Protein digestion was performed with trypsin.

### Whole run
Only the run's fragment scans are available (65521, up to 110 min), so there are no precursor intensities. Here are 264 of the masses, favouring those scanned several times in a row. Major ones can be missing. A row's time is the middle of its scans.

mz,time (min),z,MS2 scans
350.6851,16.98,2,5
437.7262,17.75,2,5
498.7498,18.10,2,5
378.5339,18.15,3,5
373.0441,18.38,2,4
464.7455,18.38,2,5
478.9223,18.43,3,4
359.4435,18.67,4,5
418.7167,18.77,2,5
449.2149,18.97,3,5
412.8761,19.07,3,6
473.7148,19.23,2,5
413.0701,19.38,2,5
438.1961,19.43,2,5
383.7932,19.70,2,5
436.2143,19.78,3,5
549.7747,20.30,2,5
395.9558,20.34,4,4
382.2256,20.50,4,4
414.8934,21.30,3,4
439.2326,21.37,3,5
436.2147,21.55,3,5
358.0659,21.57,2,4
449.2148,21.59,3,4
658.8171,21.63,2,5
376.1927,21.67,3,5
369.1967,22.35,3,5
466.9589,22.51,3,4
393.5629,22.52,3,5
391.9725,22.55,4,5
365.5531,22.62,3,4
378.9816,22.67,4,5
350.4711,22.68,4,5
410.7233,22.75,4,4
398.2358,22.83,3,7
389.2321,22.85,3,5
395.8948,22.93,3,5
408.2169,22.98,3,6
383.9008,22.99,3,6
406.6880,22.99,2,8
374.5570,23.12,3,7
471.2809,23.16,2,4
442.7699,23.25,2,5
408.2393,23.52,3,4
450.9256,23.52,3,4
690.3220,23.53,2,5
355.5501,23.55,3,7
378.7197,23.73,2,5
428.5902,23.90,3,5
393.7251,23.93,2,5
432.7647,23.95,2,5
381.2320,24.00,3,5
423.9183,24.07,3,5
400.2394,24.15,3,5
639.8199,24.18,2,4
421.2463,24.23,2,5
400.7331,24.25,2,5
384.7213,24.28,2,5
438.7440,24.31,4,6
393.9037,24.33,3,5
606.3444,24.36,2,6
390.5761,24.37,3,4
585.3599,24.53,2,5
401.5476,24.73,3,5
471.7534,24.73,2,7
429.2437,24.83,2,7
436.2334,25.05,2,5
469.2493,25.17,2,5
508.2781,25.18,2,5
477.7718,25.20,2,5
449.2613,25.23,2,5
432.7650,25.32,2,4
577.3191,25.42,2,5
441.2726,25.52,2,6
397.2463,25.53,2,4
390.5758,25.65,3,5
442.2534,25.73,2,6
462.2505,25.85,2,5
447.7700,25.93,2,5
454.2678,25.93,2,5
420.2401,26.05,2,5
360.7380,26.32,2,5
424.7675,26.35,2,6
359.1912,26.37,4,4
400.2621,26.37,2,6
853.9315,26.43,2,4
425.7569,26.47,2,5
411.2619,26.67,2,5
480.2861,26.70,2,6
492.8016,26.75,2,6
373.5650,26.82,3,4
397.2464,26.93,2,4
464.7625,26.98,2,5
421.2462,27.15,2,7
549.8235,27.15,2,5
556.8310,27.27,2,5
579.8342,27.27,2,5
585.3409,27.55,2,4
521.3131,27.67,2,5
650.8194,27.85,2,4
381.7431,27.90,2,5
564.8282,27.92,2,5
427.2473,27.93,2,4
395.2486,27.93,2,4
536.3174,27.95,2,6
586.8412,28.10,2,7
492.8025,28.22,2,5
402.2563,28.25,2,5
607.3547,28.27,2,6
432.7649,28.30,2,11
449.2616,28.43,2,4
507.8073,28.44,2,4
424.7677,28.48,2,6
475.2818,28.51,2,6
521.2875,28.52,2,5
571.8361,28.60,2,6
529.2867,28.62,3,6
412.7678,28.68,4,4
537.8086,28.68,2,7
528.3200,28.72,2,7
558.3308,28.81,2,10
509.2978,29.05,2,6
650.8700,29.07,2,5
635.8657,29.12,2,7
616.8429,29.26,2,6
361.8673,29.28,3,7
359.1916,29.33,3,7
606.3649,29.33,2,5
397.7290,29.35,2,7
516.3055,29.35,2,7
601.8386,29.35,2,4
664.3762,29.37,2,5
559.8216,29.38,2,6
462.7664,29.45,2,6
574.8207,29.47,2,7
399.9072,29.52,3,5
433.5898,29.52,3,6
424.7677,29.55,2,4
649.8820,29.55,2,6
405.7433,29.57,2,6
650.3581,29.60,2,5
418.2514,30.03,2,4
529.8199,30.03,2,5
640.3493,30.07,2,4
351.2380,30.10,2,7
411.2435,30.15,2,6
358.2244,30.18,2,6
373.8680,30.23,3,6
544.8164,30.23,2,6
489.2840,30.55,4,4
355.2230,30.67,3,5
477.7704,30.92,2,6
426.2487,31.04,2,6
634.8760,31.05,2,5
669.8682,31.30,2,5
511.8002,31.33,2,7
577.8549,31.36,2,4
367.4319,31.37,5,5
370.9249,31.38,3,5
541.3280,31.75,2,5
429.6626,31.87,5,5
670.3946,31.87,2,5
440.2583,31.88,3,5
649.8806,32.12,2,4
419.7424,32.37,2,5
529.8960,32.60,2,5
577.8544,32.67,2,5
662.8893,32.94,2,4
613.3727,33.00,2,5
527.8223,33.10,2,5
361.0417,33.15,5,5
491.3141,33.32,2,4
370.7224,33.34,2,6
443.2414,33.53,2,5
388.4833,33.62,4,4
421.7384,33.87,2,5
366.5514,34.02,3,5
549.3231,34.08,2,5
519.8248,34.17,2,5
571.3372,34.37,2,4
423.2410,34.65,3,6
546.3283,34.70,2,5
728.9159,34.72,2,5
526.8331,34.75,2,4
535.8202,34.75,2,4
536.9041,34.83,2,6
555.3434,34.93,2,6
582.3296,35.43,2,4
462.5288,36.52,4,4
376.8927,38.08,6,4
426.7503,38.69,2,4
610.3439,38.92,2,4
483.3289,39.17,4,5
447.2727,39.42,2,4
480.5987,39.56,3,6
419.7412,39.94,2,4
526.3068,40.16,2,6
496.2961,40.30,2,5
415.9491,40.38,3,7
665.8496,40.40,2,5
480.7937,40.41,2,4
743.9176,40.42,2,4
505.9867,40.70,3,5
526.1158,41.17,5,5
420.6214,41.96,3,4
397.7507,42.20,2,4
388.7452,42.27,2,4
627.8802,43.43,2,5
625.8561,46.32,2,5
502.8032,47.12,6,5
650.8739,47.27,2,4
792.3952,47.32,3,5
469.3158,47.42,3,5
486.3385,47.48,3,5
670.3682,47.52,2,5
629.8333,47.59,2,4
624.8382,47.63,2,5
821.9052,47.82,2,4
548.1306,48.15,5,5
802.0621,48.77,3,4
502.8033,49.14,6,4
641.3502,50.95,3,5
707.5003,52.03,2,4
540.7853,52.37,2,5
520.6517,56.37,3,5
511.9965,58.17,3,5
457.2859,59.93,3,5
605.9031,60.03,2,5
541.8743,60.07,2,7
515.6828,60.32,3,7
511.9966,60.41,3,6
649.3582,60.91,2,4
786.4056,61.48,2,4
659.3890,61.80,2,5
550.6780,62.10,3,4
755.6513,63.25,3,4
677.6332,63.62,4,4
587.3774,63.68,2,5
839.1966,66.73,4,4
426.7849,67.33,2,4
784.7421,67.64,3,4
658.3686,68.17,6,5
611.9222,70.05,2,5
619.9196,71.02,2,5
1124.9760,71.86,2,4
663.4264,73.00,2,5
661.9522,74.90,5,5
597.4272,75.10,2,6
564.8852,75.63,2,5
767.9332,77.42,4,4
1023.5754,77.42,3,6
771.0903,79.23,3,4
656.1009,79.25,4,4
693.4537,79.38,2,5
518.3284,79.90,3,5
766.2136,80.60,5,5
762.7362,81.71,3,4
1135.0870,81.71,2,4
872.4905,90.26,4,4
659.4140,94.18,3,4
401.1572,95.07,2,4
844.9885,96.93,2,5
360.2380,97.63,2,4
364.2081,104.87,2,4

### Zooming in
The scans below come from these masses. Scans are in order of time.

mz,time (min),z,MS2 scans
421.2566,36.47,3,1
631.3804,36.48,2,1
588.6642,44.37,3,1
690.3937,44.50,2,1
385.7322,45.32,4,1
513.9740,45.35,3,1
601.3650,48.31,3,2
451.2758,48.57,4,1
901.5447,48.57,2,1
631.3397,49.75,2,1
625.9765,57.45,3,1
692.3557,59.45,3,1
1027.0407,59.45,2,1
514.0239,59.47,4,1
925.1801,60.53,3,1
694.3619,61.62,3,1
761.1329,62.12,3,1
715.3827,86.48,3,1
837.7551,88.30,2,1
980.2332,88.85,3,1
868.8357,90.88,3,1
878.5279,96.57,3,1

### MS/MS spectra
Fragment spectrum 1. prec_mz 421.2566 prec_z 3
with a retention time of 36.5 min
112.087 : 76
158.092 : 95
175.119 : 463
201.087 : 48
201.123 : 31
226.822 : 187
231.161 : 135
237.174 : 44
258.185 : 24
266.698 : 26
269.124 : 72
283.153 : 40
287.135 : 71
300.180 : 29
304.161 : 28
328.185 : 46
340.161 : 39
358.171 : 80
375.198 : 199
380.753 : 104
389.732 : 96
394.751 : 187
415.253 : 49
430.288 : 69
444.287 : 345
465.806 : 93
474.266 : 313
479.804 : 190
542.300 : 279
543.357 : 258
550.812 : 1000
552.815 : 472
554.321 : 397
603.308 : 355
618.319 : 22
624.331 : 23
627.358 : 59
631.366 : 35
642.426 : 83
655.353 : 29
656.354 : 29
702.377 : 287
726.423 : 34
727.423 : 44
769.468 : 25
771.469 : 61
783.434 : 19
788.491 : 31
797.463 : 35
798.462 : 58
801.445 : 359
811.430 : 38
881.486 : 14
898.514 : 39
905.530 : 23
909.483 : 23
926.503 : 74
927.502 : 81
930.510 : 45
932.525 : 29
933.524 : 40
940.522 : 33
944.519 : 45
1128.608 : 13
Assignment: [TMTpro]-RVVEVAER
P(correct): 99%
Fragment ions:
- 112.087: imm. R-NH3
- 158.092: y(1)-NH3
- 175.119: y(1)
- 201.087: int AE
- 231.161: b(1)++
- 287.135: y(2)-NH3
- 304.161: y(2)
- 328.185: int VVE
- 358.171: y(3)-NH3
- 375.198: y(3)
- 394.751: b(4)++
- 415.253: precursor-H2O+++
- 444.287: b(5)++
- 474.266: y(4)
- 479.804: b(6)++
- 543.357: b(2)-NH3
- 603.308: y(5)
- 642.426: b(3)-NH3
- 702.377: y(6)
- 771.469: b(4)-NH3
- 783.434: y(7)-H2O
- 788.491: b(4)
- 801.445: y(7)

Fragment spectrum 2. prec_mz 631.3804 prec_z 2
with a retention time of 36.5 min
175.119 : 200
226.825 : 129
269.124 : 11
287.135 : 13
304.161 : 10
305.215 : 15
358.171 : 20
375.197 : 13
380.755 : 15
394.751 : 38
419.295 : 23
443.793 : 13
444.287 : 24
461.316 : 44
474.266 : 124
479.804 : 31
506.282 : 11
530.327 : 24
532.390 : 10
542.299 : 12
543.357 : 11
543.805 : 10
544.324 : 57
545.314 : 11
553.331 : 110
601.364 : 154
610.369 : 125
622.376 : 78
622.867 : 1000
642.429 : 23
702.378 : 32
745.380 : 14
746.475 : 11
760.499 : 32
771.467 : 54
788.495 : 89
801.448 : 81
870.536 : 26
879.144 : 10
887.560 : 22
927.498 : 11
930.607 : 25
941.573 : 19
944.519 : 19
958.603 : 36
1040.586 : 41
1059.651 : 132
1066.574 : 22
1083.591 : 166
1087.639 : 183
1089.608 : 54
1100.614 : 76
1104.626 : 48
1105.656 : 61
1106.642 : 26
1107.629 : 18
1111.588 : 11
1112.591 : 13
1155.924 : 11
Same neutral mass as scan 1, in a different charge state and at about the same time. The peaks in common include scan 1's b(5)++, b(6)++, y(1), y(2), y(3), y(4), y(6) and y(7).
Assignment: [TMTpro]-RVVEVAER
P(correct): 98%
Fragment ions:
- 175.119: y(1)
- 287.135: y(2)-NH3
- 304.161: y(2)
- 305.215: intact tag
- 358.171: y(3)-NH3
- 375.197: y(3)
- 394.751: b(4)++
- 444.287: b(5)++
- 461.316: b(1)
- 474.266: y(4)
- 479.804: b(6)++
- 532.390: a(2)
- 543.357: b(2)-NH3
- 544.324: b(7)++
- 622.376: precursor-H2O++
- 622.867: precursor-NH3++
- 642.429: b(3)-NH3
- 702.378: y(6)
- 760.499: a(4)
- 771.467: b(4)-NH3
- 788.495: b(4)
- 801.448: y(7)
- 870.536: b(5)-NH3
- 887.560: b(5)
- 930.607: a(6)
- 941.573: b(6)-NH3
- 958.603: b(6)
- 1059.651: a(7)
- 1087.639: b(7)

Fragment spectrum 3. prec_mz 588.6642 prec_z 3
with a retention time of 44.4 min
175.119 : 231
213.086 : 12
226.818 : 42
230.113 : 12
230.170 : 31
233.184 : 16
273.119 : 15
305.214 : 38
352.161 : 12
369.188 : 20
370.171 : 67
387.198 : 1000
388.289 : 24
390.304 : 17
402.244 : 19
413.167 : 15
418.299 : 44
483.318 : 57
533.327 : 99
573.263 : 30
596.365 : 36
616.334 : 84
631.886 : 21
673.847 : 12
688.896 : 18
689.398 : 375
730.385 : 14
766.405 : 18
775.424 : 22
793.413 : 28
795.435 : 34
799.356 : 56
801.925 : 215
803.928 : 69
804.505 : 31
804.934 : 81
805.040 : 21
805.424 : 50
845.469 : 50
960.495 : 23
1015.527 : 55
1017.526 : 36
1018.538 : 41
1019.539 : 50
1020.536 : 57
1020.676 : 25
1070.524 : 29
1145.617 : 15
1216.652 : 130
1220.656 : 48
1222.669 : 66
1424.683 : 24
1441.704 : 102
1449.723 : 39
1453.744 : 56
Assignment: [TMTpro]-IDK[TMTpro]PEADPDR
P(correct): 99%
Fragment ions:
- 175.119: y(1)
- 213.086: int DP
- 273.119: y(2)-NH3
- 305.214: intact tag
- 369.188: y(3)-H2O
- 370.171: y(3)-NH3
- 387.198: y(3)
- 390.304: a(1)
- 413.167: int PEAD
- 418.299: b(1)
- 483.318: b(3)++
- 533.327: b(2)
- 573.263: y(5)
- 596.365: b(5)++
- 616.334: y(8)++
- 631.886: b(6)++
- 673.847: y(9)++
- 689.398: b(7)++
- 795.435: b(9)++
- 799.356: y(7)

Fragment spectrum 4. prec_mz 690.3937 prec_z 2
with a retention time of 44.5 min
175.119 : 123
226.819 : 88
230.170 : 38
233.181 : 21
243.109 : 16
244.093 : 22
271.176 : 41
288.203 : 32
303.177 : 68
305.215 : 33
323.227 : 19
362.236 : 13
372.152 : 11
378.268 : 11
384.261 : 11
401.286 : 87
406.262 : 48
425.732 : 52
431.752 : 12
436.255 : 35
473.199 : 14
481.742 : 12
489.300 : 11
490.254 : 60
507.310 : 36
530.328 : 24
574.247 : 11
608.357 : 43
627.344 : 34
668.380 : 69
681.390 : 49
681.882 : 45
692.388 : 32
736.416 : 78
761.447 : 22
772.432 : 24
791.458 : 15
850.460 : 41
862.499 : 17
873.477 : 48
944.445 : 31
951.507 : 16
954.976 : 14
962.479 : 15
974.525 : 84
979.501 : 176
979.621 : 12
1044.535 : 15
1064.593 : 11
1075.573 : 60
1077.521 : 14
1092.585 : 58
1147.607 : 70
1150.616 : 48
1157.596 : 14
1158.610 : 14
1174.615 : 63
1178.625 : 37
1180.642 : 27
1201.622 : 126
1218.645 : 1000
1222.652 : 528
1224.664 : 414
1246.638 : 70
Assignment: [TMTpro]-TTTQNEILR
P(correct): 99%
Fragment ions:
- 175.119: y(1)
- 271.176: y(2)-NH3
- 288.203: y(2)
- 305.215: intact tag
- 372.152: int QNE
- 378.268: a(1)
- 384.261: y(3)-NH3
- 401.286: y(3)
- 406.262: b(1)
- 473.199: int TQNE
- 489.300: b(2)-H2O
- 507.310: b(2)
- 530.328: y(4)
- 608.357: b(3)
- 627.344: y(5)-NH3
- 681.390: precursor-H2O++
- 681.882: precursor-NH3++
- 736.416: b(4)
- 772.432: y(6)
- 850.460: b(5)
- 873.477: y(7)
- 951.507: a(6)
- 962.479: b(6)-NH3
- 974.525: y(8)
- 979.501: b(6)
- 1064.593: a(7)
- 1092.585: b(7)

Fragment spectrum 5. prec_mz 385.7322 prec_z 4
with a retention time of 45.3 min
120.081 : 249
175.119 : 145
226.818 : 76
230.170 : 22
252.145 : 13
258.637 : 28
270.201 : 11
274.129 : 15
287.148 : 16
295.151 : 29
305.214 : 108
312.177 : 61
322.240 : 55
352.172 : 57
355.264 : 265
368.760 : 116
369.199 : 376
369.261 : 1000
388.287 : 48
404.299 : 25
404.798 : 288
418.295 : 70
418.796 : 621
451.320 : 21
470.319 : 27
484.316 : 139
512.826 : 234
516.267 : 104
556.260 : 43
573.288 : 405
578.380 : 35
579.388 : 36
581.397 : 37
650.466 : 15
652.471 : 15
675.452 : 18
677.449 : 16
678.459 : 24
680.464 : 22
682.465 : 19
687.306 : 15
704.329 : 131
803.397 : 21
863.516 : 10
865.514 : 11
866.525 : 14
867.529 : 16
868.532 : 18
Assignment: [TMTpro]-K[TMTpro]VMGFGHR
P(correct): 99%
Fragment ions:
- 120.081: imm. F
- 175.119: y(1)
- 258.637: y(4)++
- 287.148: y(5)++
- 295.151: y(2)-NH3
- 305.214: intact tag
- 312.177: y(2)
- 352.172: y(3)-NH3
- 369.199: y(3)
- 369.261: b(1)++
- 418.796: b(2)++
- 484.316: b(3)++
- 512.826: b(4)++
- 516.267: y(4)
- 556.260: y(5)-NH3
- 573.288: y(5)
- 687.306: y(6)-NH3
- 704.329: y(6)
- 803.397: y(7)

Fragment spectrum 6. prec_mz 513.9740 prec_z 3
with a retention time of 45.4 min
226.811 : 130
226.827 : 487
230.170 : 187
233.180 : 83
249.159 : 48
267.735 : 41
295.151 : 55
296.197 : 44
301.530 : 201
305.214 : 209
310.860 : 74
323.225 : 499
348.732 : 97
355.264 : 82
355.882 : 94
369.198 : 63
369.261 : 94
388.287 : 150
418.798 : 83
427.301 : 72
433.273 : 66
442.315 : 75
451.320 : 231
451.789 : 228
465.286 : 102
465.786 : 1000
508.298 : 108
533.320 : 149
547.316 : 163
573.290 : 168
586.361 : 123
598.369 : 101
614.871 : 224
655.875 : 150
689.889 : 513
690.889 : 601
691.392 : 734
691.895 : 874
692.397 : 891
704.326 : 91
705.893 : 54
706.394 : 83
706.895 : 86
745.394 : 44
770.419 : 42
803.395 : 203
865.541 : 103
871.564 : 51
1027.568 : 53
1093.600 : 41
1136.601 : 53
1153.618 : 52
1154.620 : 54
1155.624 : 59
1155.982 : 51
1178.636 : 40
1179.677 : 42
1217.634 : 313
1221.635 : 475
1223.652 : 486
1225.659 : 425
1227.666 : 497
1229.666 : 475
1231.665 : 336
The same neutral mass as scan 5, in a different charge state and at about the same time. The peaks in common include scan 5's b(1)++, b(2)++, y(3), y(5), y(6) and y(7).
Assignment: [TMTpro]-K[TMTpro]VMGFGHR
P(correct): 90%
Fragment ions:
- 295.151: y(2)-NH3
- 305.214: intact tag
- 369.198: y(3)
- 369.261: b(1)++
- 418.798: b(2)++
- 508.298: precursor-NH3+++
- 573.290: y(5)
- 586.361: b(5)++
- 614.871: b(6)++
- 704.326: y(6)
- 803.395: y(7)

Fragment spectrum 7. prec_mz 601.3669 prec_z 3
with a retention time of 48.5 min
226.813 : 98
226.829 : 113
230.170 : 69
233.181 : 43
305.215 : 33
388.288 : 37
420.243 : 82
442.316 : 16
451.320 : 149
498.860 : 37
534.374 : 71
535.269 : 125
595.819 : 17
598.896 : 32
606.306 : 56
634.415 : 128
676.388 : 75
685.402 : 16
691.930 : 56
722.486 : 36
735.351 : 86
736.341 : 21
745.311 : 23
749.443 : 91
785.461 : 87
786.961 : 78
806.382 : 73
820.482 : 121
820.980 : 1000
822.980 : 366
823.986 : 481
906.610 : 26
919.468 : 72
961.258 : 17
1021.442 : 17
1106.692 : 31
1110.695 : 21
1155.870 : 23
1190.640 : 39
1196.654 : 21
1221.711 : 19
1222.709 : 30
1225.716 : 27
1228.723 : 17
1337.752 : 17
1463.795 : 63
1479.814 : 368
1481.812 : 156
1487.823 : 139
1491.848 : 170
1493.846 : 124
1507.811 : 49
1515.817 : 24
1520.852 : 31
Assignment: [TMTpro]-DDAEALK[TMTpro]K[TMTpro]
P(correct): 99%
Fragment ions:
- 305.215: intact tag
- 420.243: b(1)
- 442.316: y(2)++
- 451.320: y(1)
- 498.860: y(3)++
- 534.374: y(4)++
- 535.269: b(2)
- 598.896: y(5)++
- 606.306: b(3)
- 634.415: y(6)++
- 676.388: b(7)++
- 691.930: y(7)++
- 735.351: b(4)
- 806.382: b(5)
- 919.468: b(6)

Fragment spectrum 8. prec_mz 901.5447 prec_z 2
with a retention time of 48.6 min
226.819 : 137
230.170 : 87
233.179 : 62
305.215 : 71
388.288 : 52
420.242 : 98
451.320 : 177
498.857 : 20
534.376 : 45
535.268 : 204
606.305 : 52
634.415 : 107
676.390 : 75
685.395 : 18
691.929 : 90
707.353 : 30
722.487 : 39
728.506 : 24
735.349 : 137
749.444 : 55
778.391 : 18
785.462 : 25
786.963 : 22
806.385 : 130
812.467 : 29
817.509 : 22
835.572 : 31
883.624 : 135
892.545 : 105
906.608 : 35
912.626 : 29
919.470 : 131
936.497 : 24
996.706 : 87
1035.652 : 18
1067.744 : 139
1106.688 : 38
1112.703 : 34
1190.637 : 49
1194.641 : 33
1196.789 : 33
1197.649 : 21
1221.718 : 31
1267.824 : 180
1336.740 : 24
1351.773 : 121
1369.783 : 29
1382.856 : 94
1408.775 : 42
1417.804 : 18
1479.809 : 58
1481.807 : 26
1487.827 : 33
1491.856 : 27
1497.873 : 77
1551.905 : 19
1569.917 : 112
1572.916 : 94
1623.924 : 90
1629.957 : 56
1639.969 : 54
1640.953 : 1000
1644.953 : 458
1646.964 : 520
The same neutral mass as scan 7, in a different charge state and at about the same time. Shared peaks include scan 7's b(4), b(5), b(6), b(7)++, y(1), y(4)++, y(6)++ and y(7)++.
Assignment: [TMTpro]-DDAEALK[TMTpro]K[TMTpro]
P(correct): 99%
Fragment ions:
- 305.215: intact tag
- 420.242: b(1)
- 451.320: y(1)
- 534.376: y(4)++
- 535.268: b(2)
- 606.305: b(3)
- 634.415: y(6)++
- 676.390: b(7)++
- 691.929: y(7)++
- 707.353: a(4)
- 735.349: b(4)
- 778.391: a(5)
- 806.385: b(5)
- 883.624: y(2)
- 892.545: precursor-H2O++
- 919.470: b(6)
- 996.706: y(3)
- 1067.744: y(4)
- 1196.789: y(5)
- 1267.824: y(6)
- 1351.773: b(7)
- 1382.856: y(7)

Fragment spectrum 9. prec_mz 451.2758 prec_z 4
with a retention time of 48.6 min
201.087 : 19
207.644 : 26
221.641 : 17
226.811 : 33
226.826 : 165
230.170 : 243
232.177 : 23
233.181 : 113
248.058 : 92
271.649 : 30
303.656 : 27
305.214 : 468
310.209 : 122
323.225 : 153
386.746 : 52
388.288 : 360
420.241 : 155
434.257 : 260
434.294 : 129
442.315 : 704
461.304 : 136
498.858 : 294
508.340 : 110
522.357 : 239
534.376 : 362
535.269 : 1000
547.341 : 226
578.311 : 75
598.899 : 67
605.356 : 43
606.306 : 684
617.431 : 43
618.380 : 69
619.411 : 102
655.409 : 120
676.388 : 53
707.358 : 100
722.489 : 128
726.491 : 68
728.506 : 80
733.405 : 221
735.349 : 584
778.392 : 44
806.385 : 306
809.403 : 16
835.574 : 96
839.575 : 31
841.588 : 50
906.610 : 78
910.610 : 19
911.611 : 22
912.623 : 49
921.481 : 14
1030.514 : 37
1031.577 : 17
The same neutral mass as scan 8, in a different charge state and at about the same time. The peaks in common include that scan's b(1), b(2), b(3), b(4), b(5), b(7)++ and y(4)++.
Assignment: [TMTpro]-DDAEALK[TMTpro]K[TMTpro]
P(correct): 99%
Fragment ions:
- 201.087: int AE
- 305.214: intact tag
- 420.241: b(1)
- 434.294: y(1)-NH3
- 442.315: y(2)++
- 498.858: y(3)++
- 534.376: y(4)++
- 535.269: b(2)
- 578.311: a(3)
- 598.899: y(5)++
- 606.306: b(3)
- 617.431: int ALK[TMTpro]
- 676.388: b(7)++
- 707.358: a(4)
- 735.349: b(4)
- 778.392: a(5)
- 806.385: b(5)

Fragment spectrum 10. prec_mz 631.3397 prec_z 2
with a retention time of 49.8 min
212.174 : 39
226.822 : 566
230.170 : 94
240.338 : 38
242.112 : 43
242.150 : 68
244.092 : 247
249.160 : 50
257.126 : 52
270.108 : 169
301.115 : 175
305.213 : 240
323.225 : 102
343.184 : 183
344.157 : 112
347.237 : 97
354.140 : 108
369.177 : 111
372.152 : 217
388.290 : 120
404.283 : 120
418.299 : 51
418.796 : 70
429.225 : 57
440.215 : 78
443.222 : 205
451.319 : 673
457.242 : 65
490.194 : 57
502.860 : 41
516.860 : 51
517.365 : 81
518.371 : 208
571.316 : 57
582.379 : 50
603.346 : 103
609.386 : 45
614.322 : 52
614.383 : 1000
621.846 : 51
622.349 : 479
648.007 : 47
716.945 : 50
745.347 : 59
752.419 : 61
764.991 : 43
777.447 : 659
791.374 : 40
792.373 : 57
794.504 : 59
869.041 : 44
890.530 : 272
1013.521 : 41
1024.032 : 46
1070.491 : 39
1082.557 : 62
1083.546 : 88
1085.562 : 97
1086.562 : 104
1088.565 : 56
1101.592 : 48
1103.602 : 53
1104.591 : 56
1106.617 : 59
Assignment: GADGALYYK[TMTpro]
P(correct): 99%
Fragment ions:
- 242.150: int GAL
- 244.092: b(3)
- 301.115: b(4)
- 305.213: intact tag
- 344.157: a(5)
- 354.140: b(5)-H2O
- 372.152: b(5)
- 440.215: int LYY
- 451.319: y(1)
- 614.383: y(2)
- 777.447: y(3)
- 890.530: y(4)

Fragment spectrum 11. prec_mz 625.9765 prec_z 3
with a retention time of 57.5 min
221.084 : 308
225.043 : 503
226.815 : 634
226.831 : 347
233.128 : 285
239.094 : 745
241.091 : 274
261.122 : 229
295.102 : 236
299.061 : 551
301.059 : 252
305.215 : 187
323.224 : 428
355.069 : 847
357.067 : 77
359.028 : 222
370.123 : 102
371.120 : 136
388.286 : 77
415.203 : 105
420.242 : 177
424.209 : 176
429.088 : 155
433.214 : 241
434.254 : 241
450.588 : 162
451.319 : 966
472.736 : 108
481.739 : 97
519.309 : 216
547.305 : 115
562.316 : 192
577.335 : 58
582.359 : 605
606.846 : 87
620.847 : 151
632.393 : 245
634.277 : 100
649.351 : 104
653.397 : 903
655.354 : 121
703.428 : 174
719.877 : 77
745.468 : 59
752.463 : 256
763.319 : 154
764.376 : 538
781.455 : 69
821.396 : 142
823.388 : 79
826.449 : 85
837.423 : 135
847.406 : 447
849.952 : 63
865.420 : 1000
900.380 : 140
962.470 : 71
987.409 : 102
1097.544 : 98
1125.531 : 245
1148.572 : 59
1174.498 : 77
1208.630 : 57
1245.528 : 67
Assignment: [TMTpro]-DVLAWSHEDESQR
P(correct): 90%
Fragment ions:
- 305.215: intact tag
- 420.242: b(1)
- 519.309: b(2)
- 632.393: b(3)
- 634.277: y(5)
- 703.428: b(4)
- 763.319: y(6)
- 900.380: y(7)
- 987.409: y(8)

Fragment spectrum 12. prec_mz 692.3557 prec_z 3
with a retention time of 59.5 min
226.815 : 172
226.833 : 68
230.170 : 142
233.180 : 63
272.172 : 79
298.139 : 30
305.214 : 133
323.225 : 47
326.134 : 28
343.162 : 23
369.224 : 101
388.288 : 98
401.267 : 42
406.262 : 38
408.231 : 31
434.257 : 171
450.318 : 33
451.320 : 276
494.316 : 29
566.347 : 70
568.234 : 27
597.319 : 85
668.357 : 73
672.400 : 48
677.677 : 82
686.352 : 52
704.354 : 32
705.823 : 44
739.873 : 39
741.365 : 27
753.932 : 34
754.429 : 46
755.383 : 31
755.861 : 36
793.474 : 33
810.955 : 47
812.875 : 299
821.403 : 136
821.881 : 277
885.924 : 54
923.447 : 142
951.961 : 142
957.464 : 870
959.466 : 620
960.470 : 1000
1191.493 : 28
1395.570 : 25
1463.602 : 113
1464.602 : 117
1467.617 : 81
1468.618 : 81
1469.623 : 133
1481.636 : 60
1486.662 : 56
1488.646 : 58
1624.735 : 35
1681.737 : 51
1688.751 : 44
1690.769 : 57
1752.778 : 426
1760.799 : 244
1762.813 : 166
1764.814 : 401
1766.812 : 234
Assignment: [TMTpro]-EYASFTQEQVDK[TMTpro] with a sodium ion in place of a proton (+21.982 Da) (unlocalised)
P(correct): 40%
Fragment ions:
- 305.214: intact tag
- 406.262: a(1)
- 408.231: y(4)++
- 434.257: b(1)
- 451.320: y(1)
- 597.319: b(2)
- 668.357: b(3)
- 686.352: precursor-H2O+++
- 704.354: y(9)++
- 739.873: y(10)++
- 755.383: b(4)
- 821.403: y(11)++
- 1624.735: b(11)

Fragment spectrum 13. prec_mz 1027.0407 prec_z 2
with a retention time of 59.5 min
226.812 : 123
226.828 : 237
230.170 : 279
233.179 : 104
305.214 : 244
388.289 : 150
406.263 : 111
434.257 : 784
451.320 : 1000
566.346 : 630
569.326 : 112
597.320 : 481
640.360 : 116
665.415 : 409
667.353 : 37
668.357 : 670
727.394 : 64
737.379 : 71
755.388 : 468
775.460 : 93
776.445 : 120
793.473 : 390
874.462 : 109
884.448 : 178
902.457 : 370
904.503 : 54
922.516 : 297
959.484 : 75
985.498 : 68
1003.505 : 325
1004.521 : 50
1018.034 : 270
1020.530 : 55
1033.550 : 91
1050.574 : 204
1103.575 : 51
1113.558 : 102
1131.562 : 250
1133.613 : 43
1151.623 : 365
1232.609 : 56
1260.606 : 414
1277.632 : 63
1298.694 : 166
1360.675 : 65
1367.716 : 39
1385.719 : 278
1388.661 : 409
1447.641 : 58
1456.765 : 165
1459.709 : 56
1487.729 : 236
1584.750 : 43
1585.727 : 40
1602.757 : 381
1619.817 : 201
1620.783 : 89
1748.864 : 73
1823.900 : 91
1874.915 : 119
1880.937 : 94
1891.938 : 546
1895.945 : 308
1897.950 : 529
Assignment: [TMTpro]-EYASFTQEQVDK[TMTpro]
P(correct): 99%
Fragment ions:
- 305.214: intact tag
- 406.263: a(1)
- 434.257: b(1)
- 451.320: y(1)
- 566.346: y(2)
- 569.326: a(2)
- 597.320: b(2)
- 640.360: a(3)
- 665.415: y(3)
- 668.357: b(3)
- 727.394: a(4)
- 737.379: b(4)-H2O
- 755.388: b(4)
- 775.460: y(4)-H2O
- 776.445: y(4)-NH3
- 793.473: y(4)
- 874.462: a(5)
- 884.448: b(5)-H2O
- 902.457: b(5)
- 904.503: y(5)-H2O
- 922.516: y(5)
- 985.498: b(6)-H2O
- 1003.505: b(6)
- 1018.034: precursor-H2O++
- 1033.550: y(6)-NH3
- 1050.574: y(6)
- 1103.575: a(7)
- 1113.558: b(7)-H2O
- 1131.562: b(7)
- 1133.613: y(7)-H2O
- 1151.623: y(7)
- 1232.609: a(8)
- 1260.606: b(8)
- 1298.694: y(8)
- 1360.675: a(9)
- 1367.716: y(9)-H2O
- 1385.719: y(9)
- 1388.661: b(9)
- 1456.765: y(10)
- 1487.729: b(10)
- 1584.750: b(11)-H2O
- 1585.727: b(11)-NH3
- 1602.757: b(11)
- 1619.817: y(11)

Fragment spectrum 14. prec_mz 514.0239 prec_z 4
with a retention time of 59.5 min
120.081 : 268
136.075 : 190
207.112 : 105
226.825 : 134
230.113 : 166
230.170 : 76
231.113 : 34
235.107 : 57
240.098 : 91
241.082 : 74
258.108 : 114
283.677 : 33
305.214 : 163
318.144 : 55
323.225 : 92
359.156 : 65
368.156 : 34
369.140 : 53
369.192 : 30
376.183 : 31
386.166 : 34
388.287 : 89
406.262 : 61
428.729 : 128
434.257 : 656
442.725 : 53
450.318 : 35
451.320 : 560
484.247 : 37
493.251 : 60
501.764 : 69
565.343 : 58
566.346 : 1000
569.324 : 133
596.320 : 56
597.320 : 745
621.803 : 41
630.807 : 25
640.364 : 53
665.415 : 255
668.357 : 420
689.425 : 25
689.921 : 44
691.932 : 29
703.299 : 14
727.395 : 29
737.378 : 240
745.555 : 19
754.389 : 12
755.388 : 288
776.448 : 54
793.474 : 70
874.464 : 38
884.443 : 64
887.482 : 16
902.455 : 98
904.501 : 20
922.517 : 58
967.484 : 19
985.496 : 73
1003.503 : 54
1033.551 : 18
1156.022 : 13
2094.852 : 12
Same neutral mass as scan 13, in a different charge state and at about the same time. Recurring here: scan 13's b(4), b(5), b(6), y(1), y(2), y(3), y(4) and y(5).
Assignment: [TMTpro]-EYASFTQEQVDK[TMTpro]
P(correct): 99%
Fragment ions:
- 120.081: imm. F
- 136.075: imm. Y
- 207.112: int YA-CO
- 230.113: int TQ
- 235.107: int YA
- 240.098: int QE-H2O
- 258.108: int QE
- 283.677: y(2)++
- 305.214: intact tag
- 359.156: int TQE
- 368.156: int QEQ-H2O
- 386.166: int QEQ
- 406.262: a(1)
- 434.257: b(1)
- 451.320: y(1)
- 566.346: y(2)
- 569.324: a(2)
- 597.320: b(2)
- 640.364: a(3)
- 665.415: y(3)
- 668.357: b(3)
- 727.395: a(4)
- 737.378: b(4)-H2O
- 755.388: b(4)
- 776.448: y(4)-NH3
- 793.474: y(4)
- 874.464: a(5)
- 884.443: b(5)-H2O
- 902.455: b(5)
- 904.501: y(5)-H2O
- 922.517: y(5)
- 985.496: b(6)-H2O
- 1003.503: b(6)
- 1033.551: y(6)-NH3

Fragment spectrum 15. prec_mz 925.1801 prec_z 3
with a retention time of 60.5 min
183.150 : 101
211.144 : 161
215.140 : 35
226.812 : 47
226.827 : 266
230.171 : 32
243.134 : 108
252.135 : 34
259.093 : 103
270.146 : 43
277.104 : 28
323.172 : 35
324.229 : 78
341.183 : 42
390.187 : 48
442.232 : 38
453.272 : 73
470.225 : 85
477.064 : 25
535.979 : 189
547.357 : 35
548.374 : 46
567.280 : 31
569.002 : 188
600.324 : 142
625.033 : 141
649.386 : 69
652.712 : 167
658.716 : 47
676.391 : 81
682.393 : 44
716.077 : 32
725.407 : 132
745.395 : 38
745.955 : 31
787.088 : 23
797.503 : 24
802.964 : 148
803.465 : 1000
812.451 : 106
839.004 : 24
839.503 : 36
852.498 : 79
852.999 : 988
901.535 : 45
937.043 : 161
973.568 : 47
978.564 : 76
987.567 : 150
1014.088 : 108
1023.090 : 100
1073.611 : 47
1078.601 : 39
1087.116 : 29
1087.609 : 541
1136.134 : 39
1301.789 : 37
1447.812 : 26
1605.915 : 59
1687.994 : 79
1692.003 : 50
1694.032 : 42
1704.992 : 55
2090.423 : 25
Assignment: [TMTpro]-RK[TMTpro]AEAPSAADVPATAEPIIEE
P(correct): 99%
Fragment ions:
- 183.150: int PI-CO
- 211.144: int PI
- 215.140: int IE-CO
- 243.134: int IE
- 252.135: int PAT-H2O
- 259.093: y(2)-H2O
- 270.146: int PAT
- 277.104: y(2)
- 324.229: int PII
- 341.183: int PATA
- 390.187: y(3)
- 453.272: int EPII
- 470.225: int PATAE
- 547.357: b(4)++
- 567.280: int PATAEP
- 600.324: y(5)
- 745.955: b(9)++
- 803.465: b(10)++
- 852.999: b(11)++
- 901.535: b(12)++
- 937.043: b(13)++
- 978.564: b(14)-H2O++
- 987.567: b(14)++
- 1014.088: b(15)-H2O++
- 1023.090: b(15)++
- 1078.601: b(16)-H2O++
- 1087.609: b(16)++
- 1136.134: b(17)++
- 1605.915: b(10)
- 1704.992: b(11)

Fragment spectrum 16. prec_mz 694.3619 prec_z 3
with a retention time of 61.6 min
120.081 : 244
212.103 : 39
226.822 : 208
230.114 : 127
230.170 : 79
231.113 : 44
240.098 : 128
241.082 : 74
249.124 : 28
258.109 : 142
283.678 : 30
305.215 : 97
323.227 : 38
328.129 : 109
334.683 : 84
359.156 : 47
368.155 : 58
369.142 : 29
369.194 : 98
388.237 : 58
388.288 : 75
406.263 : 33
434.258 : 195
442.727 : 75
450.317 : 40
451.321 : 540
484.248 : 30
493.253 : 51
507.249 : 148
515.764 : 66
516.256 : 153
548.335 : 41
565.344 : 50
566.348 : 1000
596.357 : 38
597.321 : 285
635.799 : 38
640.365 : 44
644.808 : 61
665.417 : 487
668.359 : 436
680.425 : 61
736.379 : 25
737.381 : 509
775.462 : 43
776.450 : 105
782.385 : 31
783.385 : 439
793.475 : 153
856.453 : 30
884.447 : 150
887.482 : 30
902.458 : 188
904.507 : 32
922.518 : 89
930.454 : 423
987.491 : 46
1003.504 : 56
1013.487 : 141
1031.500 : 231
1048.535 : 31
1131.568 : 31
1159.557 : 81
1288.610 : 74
Relative to scan 13, this peptide measures about 28.00 Da heavier. Recurring here: that scan's b(2), b(3), b(5), y(1), y(2), y(3), y(4) and y(5). Moved by the same mass: that scan's b(6) to 1031.500, b(7) to 1159.557, b(8) to 1288.610.
Assignment: [TMTpro]-EYASFT[Formyl]QEQVDK[TMTpro]
P(correct): 75%
Close rivals: [TMTpro]-EYAS[Formyl]FTQEQVDK[TMTpro], probability 15%
Fragment ions for the first candidate:
- 120.081: imm. F
- 230.114: int T[Formyl]Q-CO
- 240.098: int T[Formyl]Q-H2O
- 258.109: int T[Formyl]Q
- 283.678: y(2)++
- 305.215: intact tag
- 388.237: y(4)-H2O++
- 406.263: a(1)
- 434.258: b(1)
- 451.321: y(1)
- 548.335: y(2)-H2O
- 566.348: y(2)
- 597.321: b(2)
- 640.365: a(3)
- 665.417: y(3)
- 668.359: b(3)
- 737.381: b(4)-H2O
- 775.462: y(4)-H2O
- 776.450: y(4)-NH3
- 793.475: y(4)
- 884.447: b(5)-H2O
- 902.458: b(5)
- 904.507: y(5)-H2O
- 922.518: y(5)
- 1003.504: a(6)
- 1013.487: b(6)-H2O
- 1031.500: b(6)
- 1131.568: a(7)
- 1159.557: b(7)
- 1288.610: b(8)

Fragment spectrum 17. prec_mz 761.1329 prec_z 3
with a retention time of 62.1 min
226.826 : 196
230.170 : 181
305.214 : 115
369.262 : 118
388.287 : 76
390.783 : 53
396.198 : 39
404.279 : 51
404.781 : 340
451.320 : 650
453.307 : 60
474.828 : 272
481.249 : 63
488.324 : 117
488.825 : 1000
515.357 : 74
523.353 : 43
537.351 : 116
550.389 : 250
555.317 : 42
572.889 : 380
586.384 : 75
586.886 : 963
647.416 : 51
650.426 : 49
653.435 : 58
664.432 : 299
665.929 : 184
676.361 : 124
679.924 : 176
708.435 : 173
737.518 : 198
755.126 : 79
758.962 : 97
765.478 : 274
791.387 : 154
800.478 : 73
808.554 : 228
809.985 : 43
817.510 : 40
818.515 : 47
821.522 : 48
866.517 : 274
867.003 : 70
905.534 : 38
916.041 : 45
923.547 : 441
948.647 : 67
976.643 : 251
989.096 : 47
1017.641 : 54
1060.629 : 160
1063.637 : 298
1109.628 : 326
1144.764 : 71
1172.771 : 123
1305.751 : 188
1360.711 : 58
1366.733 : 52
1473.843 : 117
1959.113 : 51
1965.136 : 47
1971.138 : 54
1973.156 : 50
Assignment: [TMTpro]-K[TMTpro]APAPVWGTTNVK[TMTpro]
P(correct): 99%
Fragment ions:
- 305.214: intact tag
- 369.262: b(1)++
- 404.781: b(2)++
- 451.320: y(1)
- 453.307: b(3)++
- 488.825: b(4)++
- 537.351: b(5)++
- 550.389: y(2)
- 555.317: y(7)++
- 586.886: b(6)++
- 664.432: y(3)
- 679.924: b(7)++
- 708.435: b(8)++
- 737.518: b(1)
- 755.126: precursor-H2O+++
- 758.962: b(9)++
- 765.478: y(4)
- 800.478: b(10)-H2O++
- 808.554: b(2)
- 905.534: y(6)-H2O
- 916.041: b(12)++
- 923.547: y(6)
- 948.647: a(4)
- 976.643: b(4)
- 1109.628: y(7)
- 1144.764: a(6)
- 1172.771: b(6)
- 1305.751: y(9)
- 1473.843: y(11)

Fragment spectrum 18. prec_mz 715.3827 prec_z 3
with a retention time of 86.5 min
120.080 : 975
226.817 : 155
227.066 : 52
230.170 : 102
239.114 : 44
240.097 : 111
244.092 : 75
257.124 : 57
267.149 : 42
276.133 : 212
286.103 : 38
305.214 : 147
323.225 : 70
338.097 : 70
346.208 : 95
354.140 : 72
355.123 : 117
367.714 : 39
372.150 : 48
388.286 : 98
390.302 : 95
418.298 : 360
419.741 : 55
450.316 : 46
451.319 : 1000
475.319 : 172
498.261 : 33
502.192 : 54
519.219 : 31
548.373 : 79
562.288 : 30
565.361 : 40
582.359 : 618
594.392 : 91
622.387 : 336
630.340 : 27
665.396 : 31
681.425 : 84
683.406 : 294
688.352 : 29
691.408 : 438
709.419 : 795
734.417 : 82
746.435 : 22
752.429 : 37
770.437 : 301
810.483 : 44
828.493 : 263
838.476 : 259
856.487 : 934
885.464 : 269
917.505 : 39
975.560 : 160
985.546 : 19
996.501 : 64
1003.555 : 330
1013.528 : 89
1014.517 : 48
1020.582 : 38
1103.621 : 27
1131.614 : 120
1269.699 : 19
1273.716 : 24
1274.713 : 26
Assignment: [TMTpro]-IGFSFFQQDSTMK[TMTpro]
P(correct): 99%
Fragment ions:
- 120.080: imm. F
- 244.092: int QD
- 257.124: int QQ
- 276.133: int FQ
- 305.214: intact tag
- 372.150: int QQD
- 390.302: a(1)
- 418.298: b(1)
- 451.319: y(1)
- 475.319: b(2)
- 498.261: y(6)-H2O++
- 519.219: int FQQD
- 562.288: y(7)-H2O++
- 582.359: y(2)
- 594.392: a(3)
- 622.387: b(3)
- 665.396: y(3)-H2O
- 681.425: a(4)
- 683.406: y(3)
- 691.408: b(4)-H2O
- 709.419: b(4)
- 752.429: y(4)-H2O
- 770.437: y(4)
- 828.493: a(5)
- 838.476: b(5)-H2O
- 856.487: b(5)
- 885.464: y(5)
- 975.560: a(6)
- 985.546: b(6)-H2O
- 996.501: y(6)-NH3
- 1003.555: b(6)
- 1013.528: y(6)
- 1103.621: a(7)
- 1131.614: b(7)

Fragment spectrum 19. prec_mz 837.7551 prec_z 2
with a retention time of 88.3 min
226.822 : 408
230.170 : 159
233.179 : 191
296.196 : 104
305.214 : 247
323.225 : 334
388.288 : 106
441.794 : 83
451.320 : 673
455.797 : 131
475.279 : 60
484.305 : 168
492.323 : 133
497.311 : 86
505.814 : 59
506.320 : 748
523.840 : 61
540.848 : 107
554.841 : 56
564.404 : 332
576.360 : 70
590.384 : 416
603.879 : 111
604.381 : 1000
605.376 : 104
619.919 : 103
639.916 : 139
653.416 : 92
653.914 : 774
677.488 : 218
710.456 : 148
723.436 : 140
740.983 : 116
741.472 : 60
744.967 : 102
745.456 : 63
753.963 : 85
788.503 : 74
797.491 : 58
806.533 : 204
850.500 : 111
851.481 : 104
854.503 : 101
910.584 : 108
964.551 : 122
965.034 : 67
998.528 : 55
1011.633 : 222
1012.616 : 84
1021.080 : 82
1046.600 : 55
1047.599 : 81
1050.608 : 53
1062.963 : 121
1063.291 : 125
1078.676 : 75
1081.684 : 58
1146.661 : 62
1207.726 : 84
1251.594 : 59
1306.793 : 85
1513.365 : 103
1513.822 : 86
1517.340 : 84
Assignment: not identified

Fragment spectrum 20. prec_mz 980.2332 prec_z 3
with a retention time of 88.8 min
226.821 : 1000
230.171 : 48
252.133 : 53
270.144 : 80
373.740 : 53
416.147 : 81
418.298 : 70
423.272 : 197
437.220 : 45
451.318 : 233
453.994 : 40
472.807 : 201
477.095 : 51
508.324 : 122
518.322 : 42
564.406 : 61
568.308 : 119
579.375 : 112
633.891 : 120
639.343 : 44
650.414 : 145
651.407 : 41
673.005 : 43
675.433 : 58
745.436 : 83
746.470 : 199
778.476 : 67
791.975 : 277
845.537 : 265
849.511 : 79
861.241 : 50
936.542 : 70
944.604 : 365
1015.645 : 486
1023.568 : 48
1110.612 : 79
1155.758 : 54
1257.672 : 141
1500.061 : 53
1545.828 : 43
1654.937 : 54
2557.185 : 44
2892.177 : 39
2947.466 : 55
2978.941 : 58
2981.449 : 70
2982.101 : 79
Assignment: [TMTpro]-ITGVAVVAPTALNAVFSSSAQAQK[TMTpro]
P(correct): 99%
Fragment ions:
- 252.133: int APT-H2O
- 270.144: int APT
- 418.298: b(1)
- 451.318: y(1)
- 568.308: int PTALNA
- 579.375: y(2)
- 650.414: y(3)
- 675.433: b(4)
- 746.470: b(5)
- 778.476: y(4)
- 845.537: b(6)
- 849.511: y(5)
- 936.542: y(6)
- 944.604: b(7)
- 1015.645: b(8)
- 1023.568: y(7)
- 1110.612: y(8)
- 1257.672: y(9)

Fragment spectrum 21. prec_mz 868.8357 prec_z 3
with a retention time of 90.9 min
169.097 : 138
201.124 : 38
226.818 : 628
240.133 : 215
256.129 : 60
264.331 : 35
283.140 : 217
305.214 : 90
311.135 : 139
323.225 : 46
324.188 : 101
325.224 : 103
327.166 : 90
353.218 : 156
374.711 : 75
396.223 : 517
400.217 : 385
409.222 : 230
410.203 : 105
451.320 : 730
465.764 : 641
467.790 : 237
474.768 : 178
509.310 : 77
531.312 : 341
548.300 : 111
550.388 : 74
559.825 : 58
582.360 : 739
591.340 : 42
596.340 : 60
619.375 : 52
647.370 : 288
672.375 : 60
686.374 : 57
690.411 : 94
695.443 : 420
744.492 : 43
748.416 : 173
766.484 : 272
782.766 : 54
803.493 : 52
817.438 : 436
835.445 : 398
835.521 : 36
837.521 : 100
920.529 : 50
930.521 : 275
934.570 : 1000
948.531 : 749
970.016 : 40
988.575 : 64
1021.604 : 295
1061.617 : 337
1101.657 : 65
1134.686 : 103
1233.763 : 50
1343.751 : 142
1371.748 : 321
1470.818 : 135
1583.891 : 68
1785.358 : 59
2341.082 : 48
Assignment: [TMTpro]-ENVTSIIGN[Ammonia-loss]GVVLSPAALMK[TMTpro]
P(correct): 70%
Fragment ions:
- 169.097: int PA
- 201.124: int VT
- 240.133: int PAA
- 256.129: int SPA
- 305.214: intact tag
- 311.135: int GN[Ammonia-loss]GV
- 327.166: int SPAA
- 353.218: int PAAL
- 451.320: y(1)
- 467.790: y(6)++
- 548.300: b(2)
- 582.360: y(2)
- 619.375: a(3)
- 647.370: b(3)
- 695.443: y(3)
- 748.416: b(4)
- 766.484: y(4)
- 817.438: b(5)-H2O
- 835.445: b(5)
- 837.521: y(5)
- 920.529: y(16)-NH3++
- 930.521: b(6)-H2O
- 934.570: y(6)
- 948.531: b(6)
- 1021.604: y(7)
- 1061.617: b(7)
- 1134.686: y(8)
- 1233.763: y(9)
- 1343.751: a(11)
- 1371.748: b(11)
- 1470.818: b(12)
- 1583.891: b(13)

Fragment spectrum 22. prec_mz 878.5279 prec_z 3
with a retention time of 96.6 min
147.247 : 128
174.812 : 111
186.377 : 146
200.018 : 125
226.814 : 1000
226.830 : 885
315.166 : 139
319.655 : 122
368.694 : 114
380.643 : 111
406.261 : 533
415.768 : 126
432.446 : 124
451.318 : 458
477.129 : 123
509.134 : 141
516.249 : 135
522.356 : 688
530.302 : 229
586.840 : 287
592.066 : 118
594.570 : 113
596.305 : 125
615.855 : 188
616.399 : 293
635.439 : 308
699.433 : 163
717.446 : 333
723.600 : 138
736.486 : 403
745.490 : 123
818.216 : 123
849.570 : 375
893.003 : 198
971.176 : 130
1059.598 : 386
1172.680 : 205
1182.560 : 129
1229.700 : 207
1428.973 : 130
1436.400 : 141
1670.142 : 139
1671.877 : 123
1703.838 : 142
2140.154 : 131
Assignment: [TMTpro]-TPLTLNDLGAGLSNILTLAK[TMTpro]
P(correct): 99%
Fragment ions:
- 315.166: int LSN
- 406.261: b(1)
- 451.318: y(1)
- 522.356: y(2)
- 616.399: b(3)
- 635.439: y(3)
- 699.433: b(4)-H2O
- 717.446: b(4)
- 736.486: y(4)
- 849.570: y(5)
- 1059.598: b(7)
- 1172.680: b(8)
- 1229.700: b(9)

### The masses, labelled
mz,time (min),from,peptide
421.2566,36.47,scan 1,[TMTpro]-RVVEVAER
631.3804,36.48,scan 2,[TMTpro]-RVVEVAER
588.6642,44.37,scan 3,[TMTpro]-IDK[TMTpro]PEADPDR
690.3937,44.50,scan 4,[TMTpro]-TTTQNEILR
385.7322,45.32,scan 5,[TMTpro]-K[TMTpro]VMGFGHR
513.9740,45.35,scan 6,[TMTpro]-K[TMTpro]VMGFGHR
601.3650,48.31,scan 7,[TMTpro]-DDAEALK[TMTpro]K[TMTpro]
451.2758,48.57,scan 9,[TMTpro]-DDAEALK[TMTpro]K[TMTpro]
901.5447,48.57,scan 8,[TMTpro]-DDAEALK[TMTpro]K[TMTpro]
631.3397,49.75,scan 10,GADGALYYK[TMTpro]
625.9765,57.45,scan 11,[TMTpro]-DVLAWSHEDESQR
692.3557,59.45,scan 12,"[TMTpro]-EYASFTQEQVDK[TMTpro] and a sodium ion in place of a proton (+21.982 Da), position not fixed by the fragments (only a guess)"
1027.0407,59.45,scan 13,[TMTpro]-EYASFTQEQVDK[TMTpro]
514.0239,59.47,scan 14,[TMTpro]-EYASFTQEQVDK[TMTpro]
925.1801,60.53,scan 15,[TMTpro]-RK[TMTpro]AEAPSAADVPATAEPIIEE
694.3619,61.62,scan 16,[TMTpro]-EYASFT[Formyl]QEQVDK[TMTpro] (site uncertain)
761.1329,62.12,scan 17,[TMTpro]-K[TMTpro]APAPVWGTTNVK[TMTpro]
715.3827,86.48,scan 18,[TMTpro]-IGFSFFQQDSTMK[TMTpro]
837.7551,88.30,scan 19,no label
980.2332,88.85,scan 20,[TMTpro]-ITGVAVVAPTALNAVFSSSAQAQK[TMTpro]
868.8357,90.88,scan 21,[TMTpro]-ENVTSIIGN[Ammonia-loss]GVVLSPAALMK[TMTpro] (uncertain)
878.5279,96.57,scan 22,[TMTpro]-TPLTLNDLGAGLSNILTLAK[TMTpro]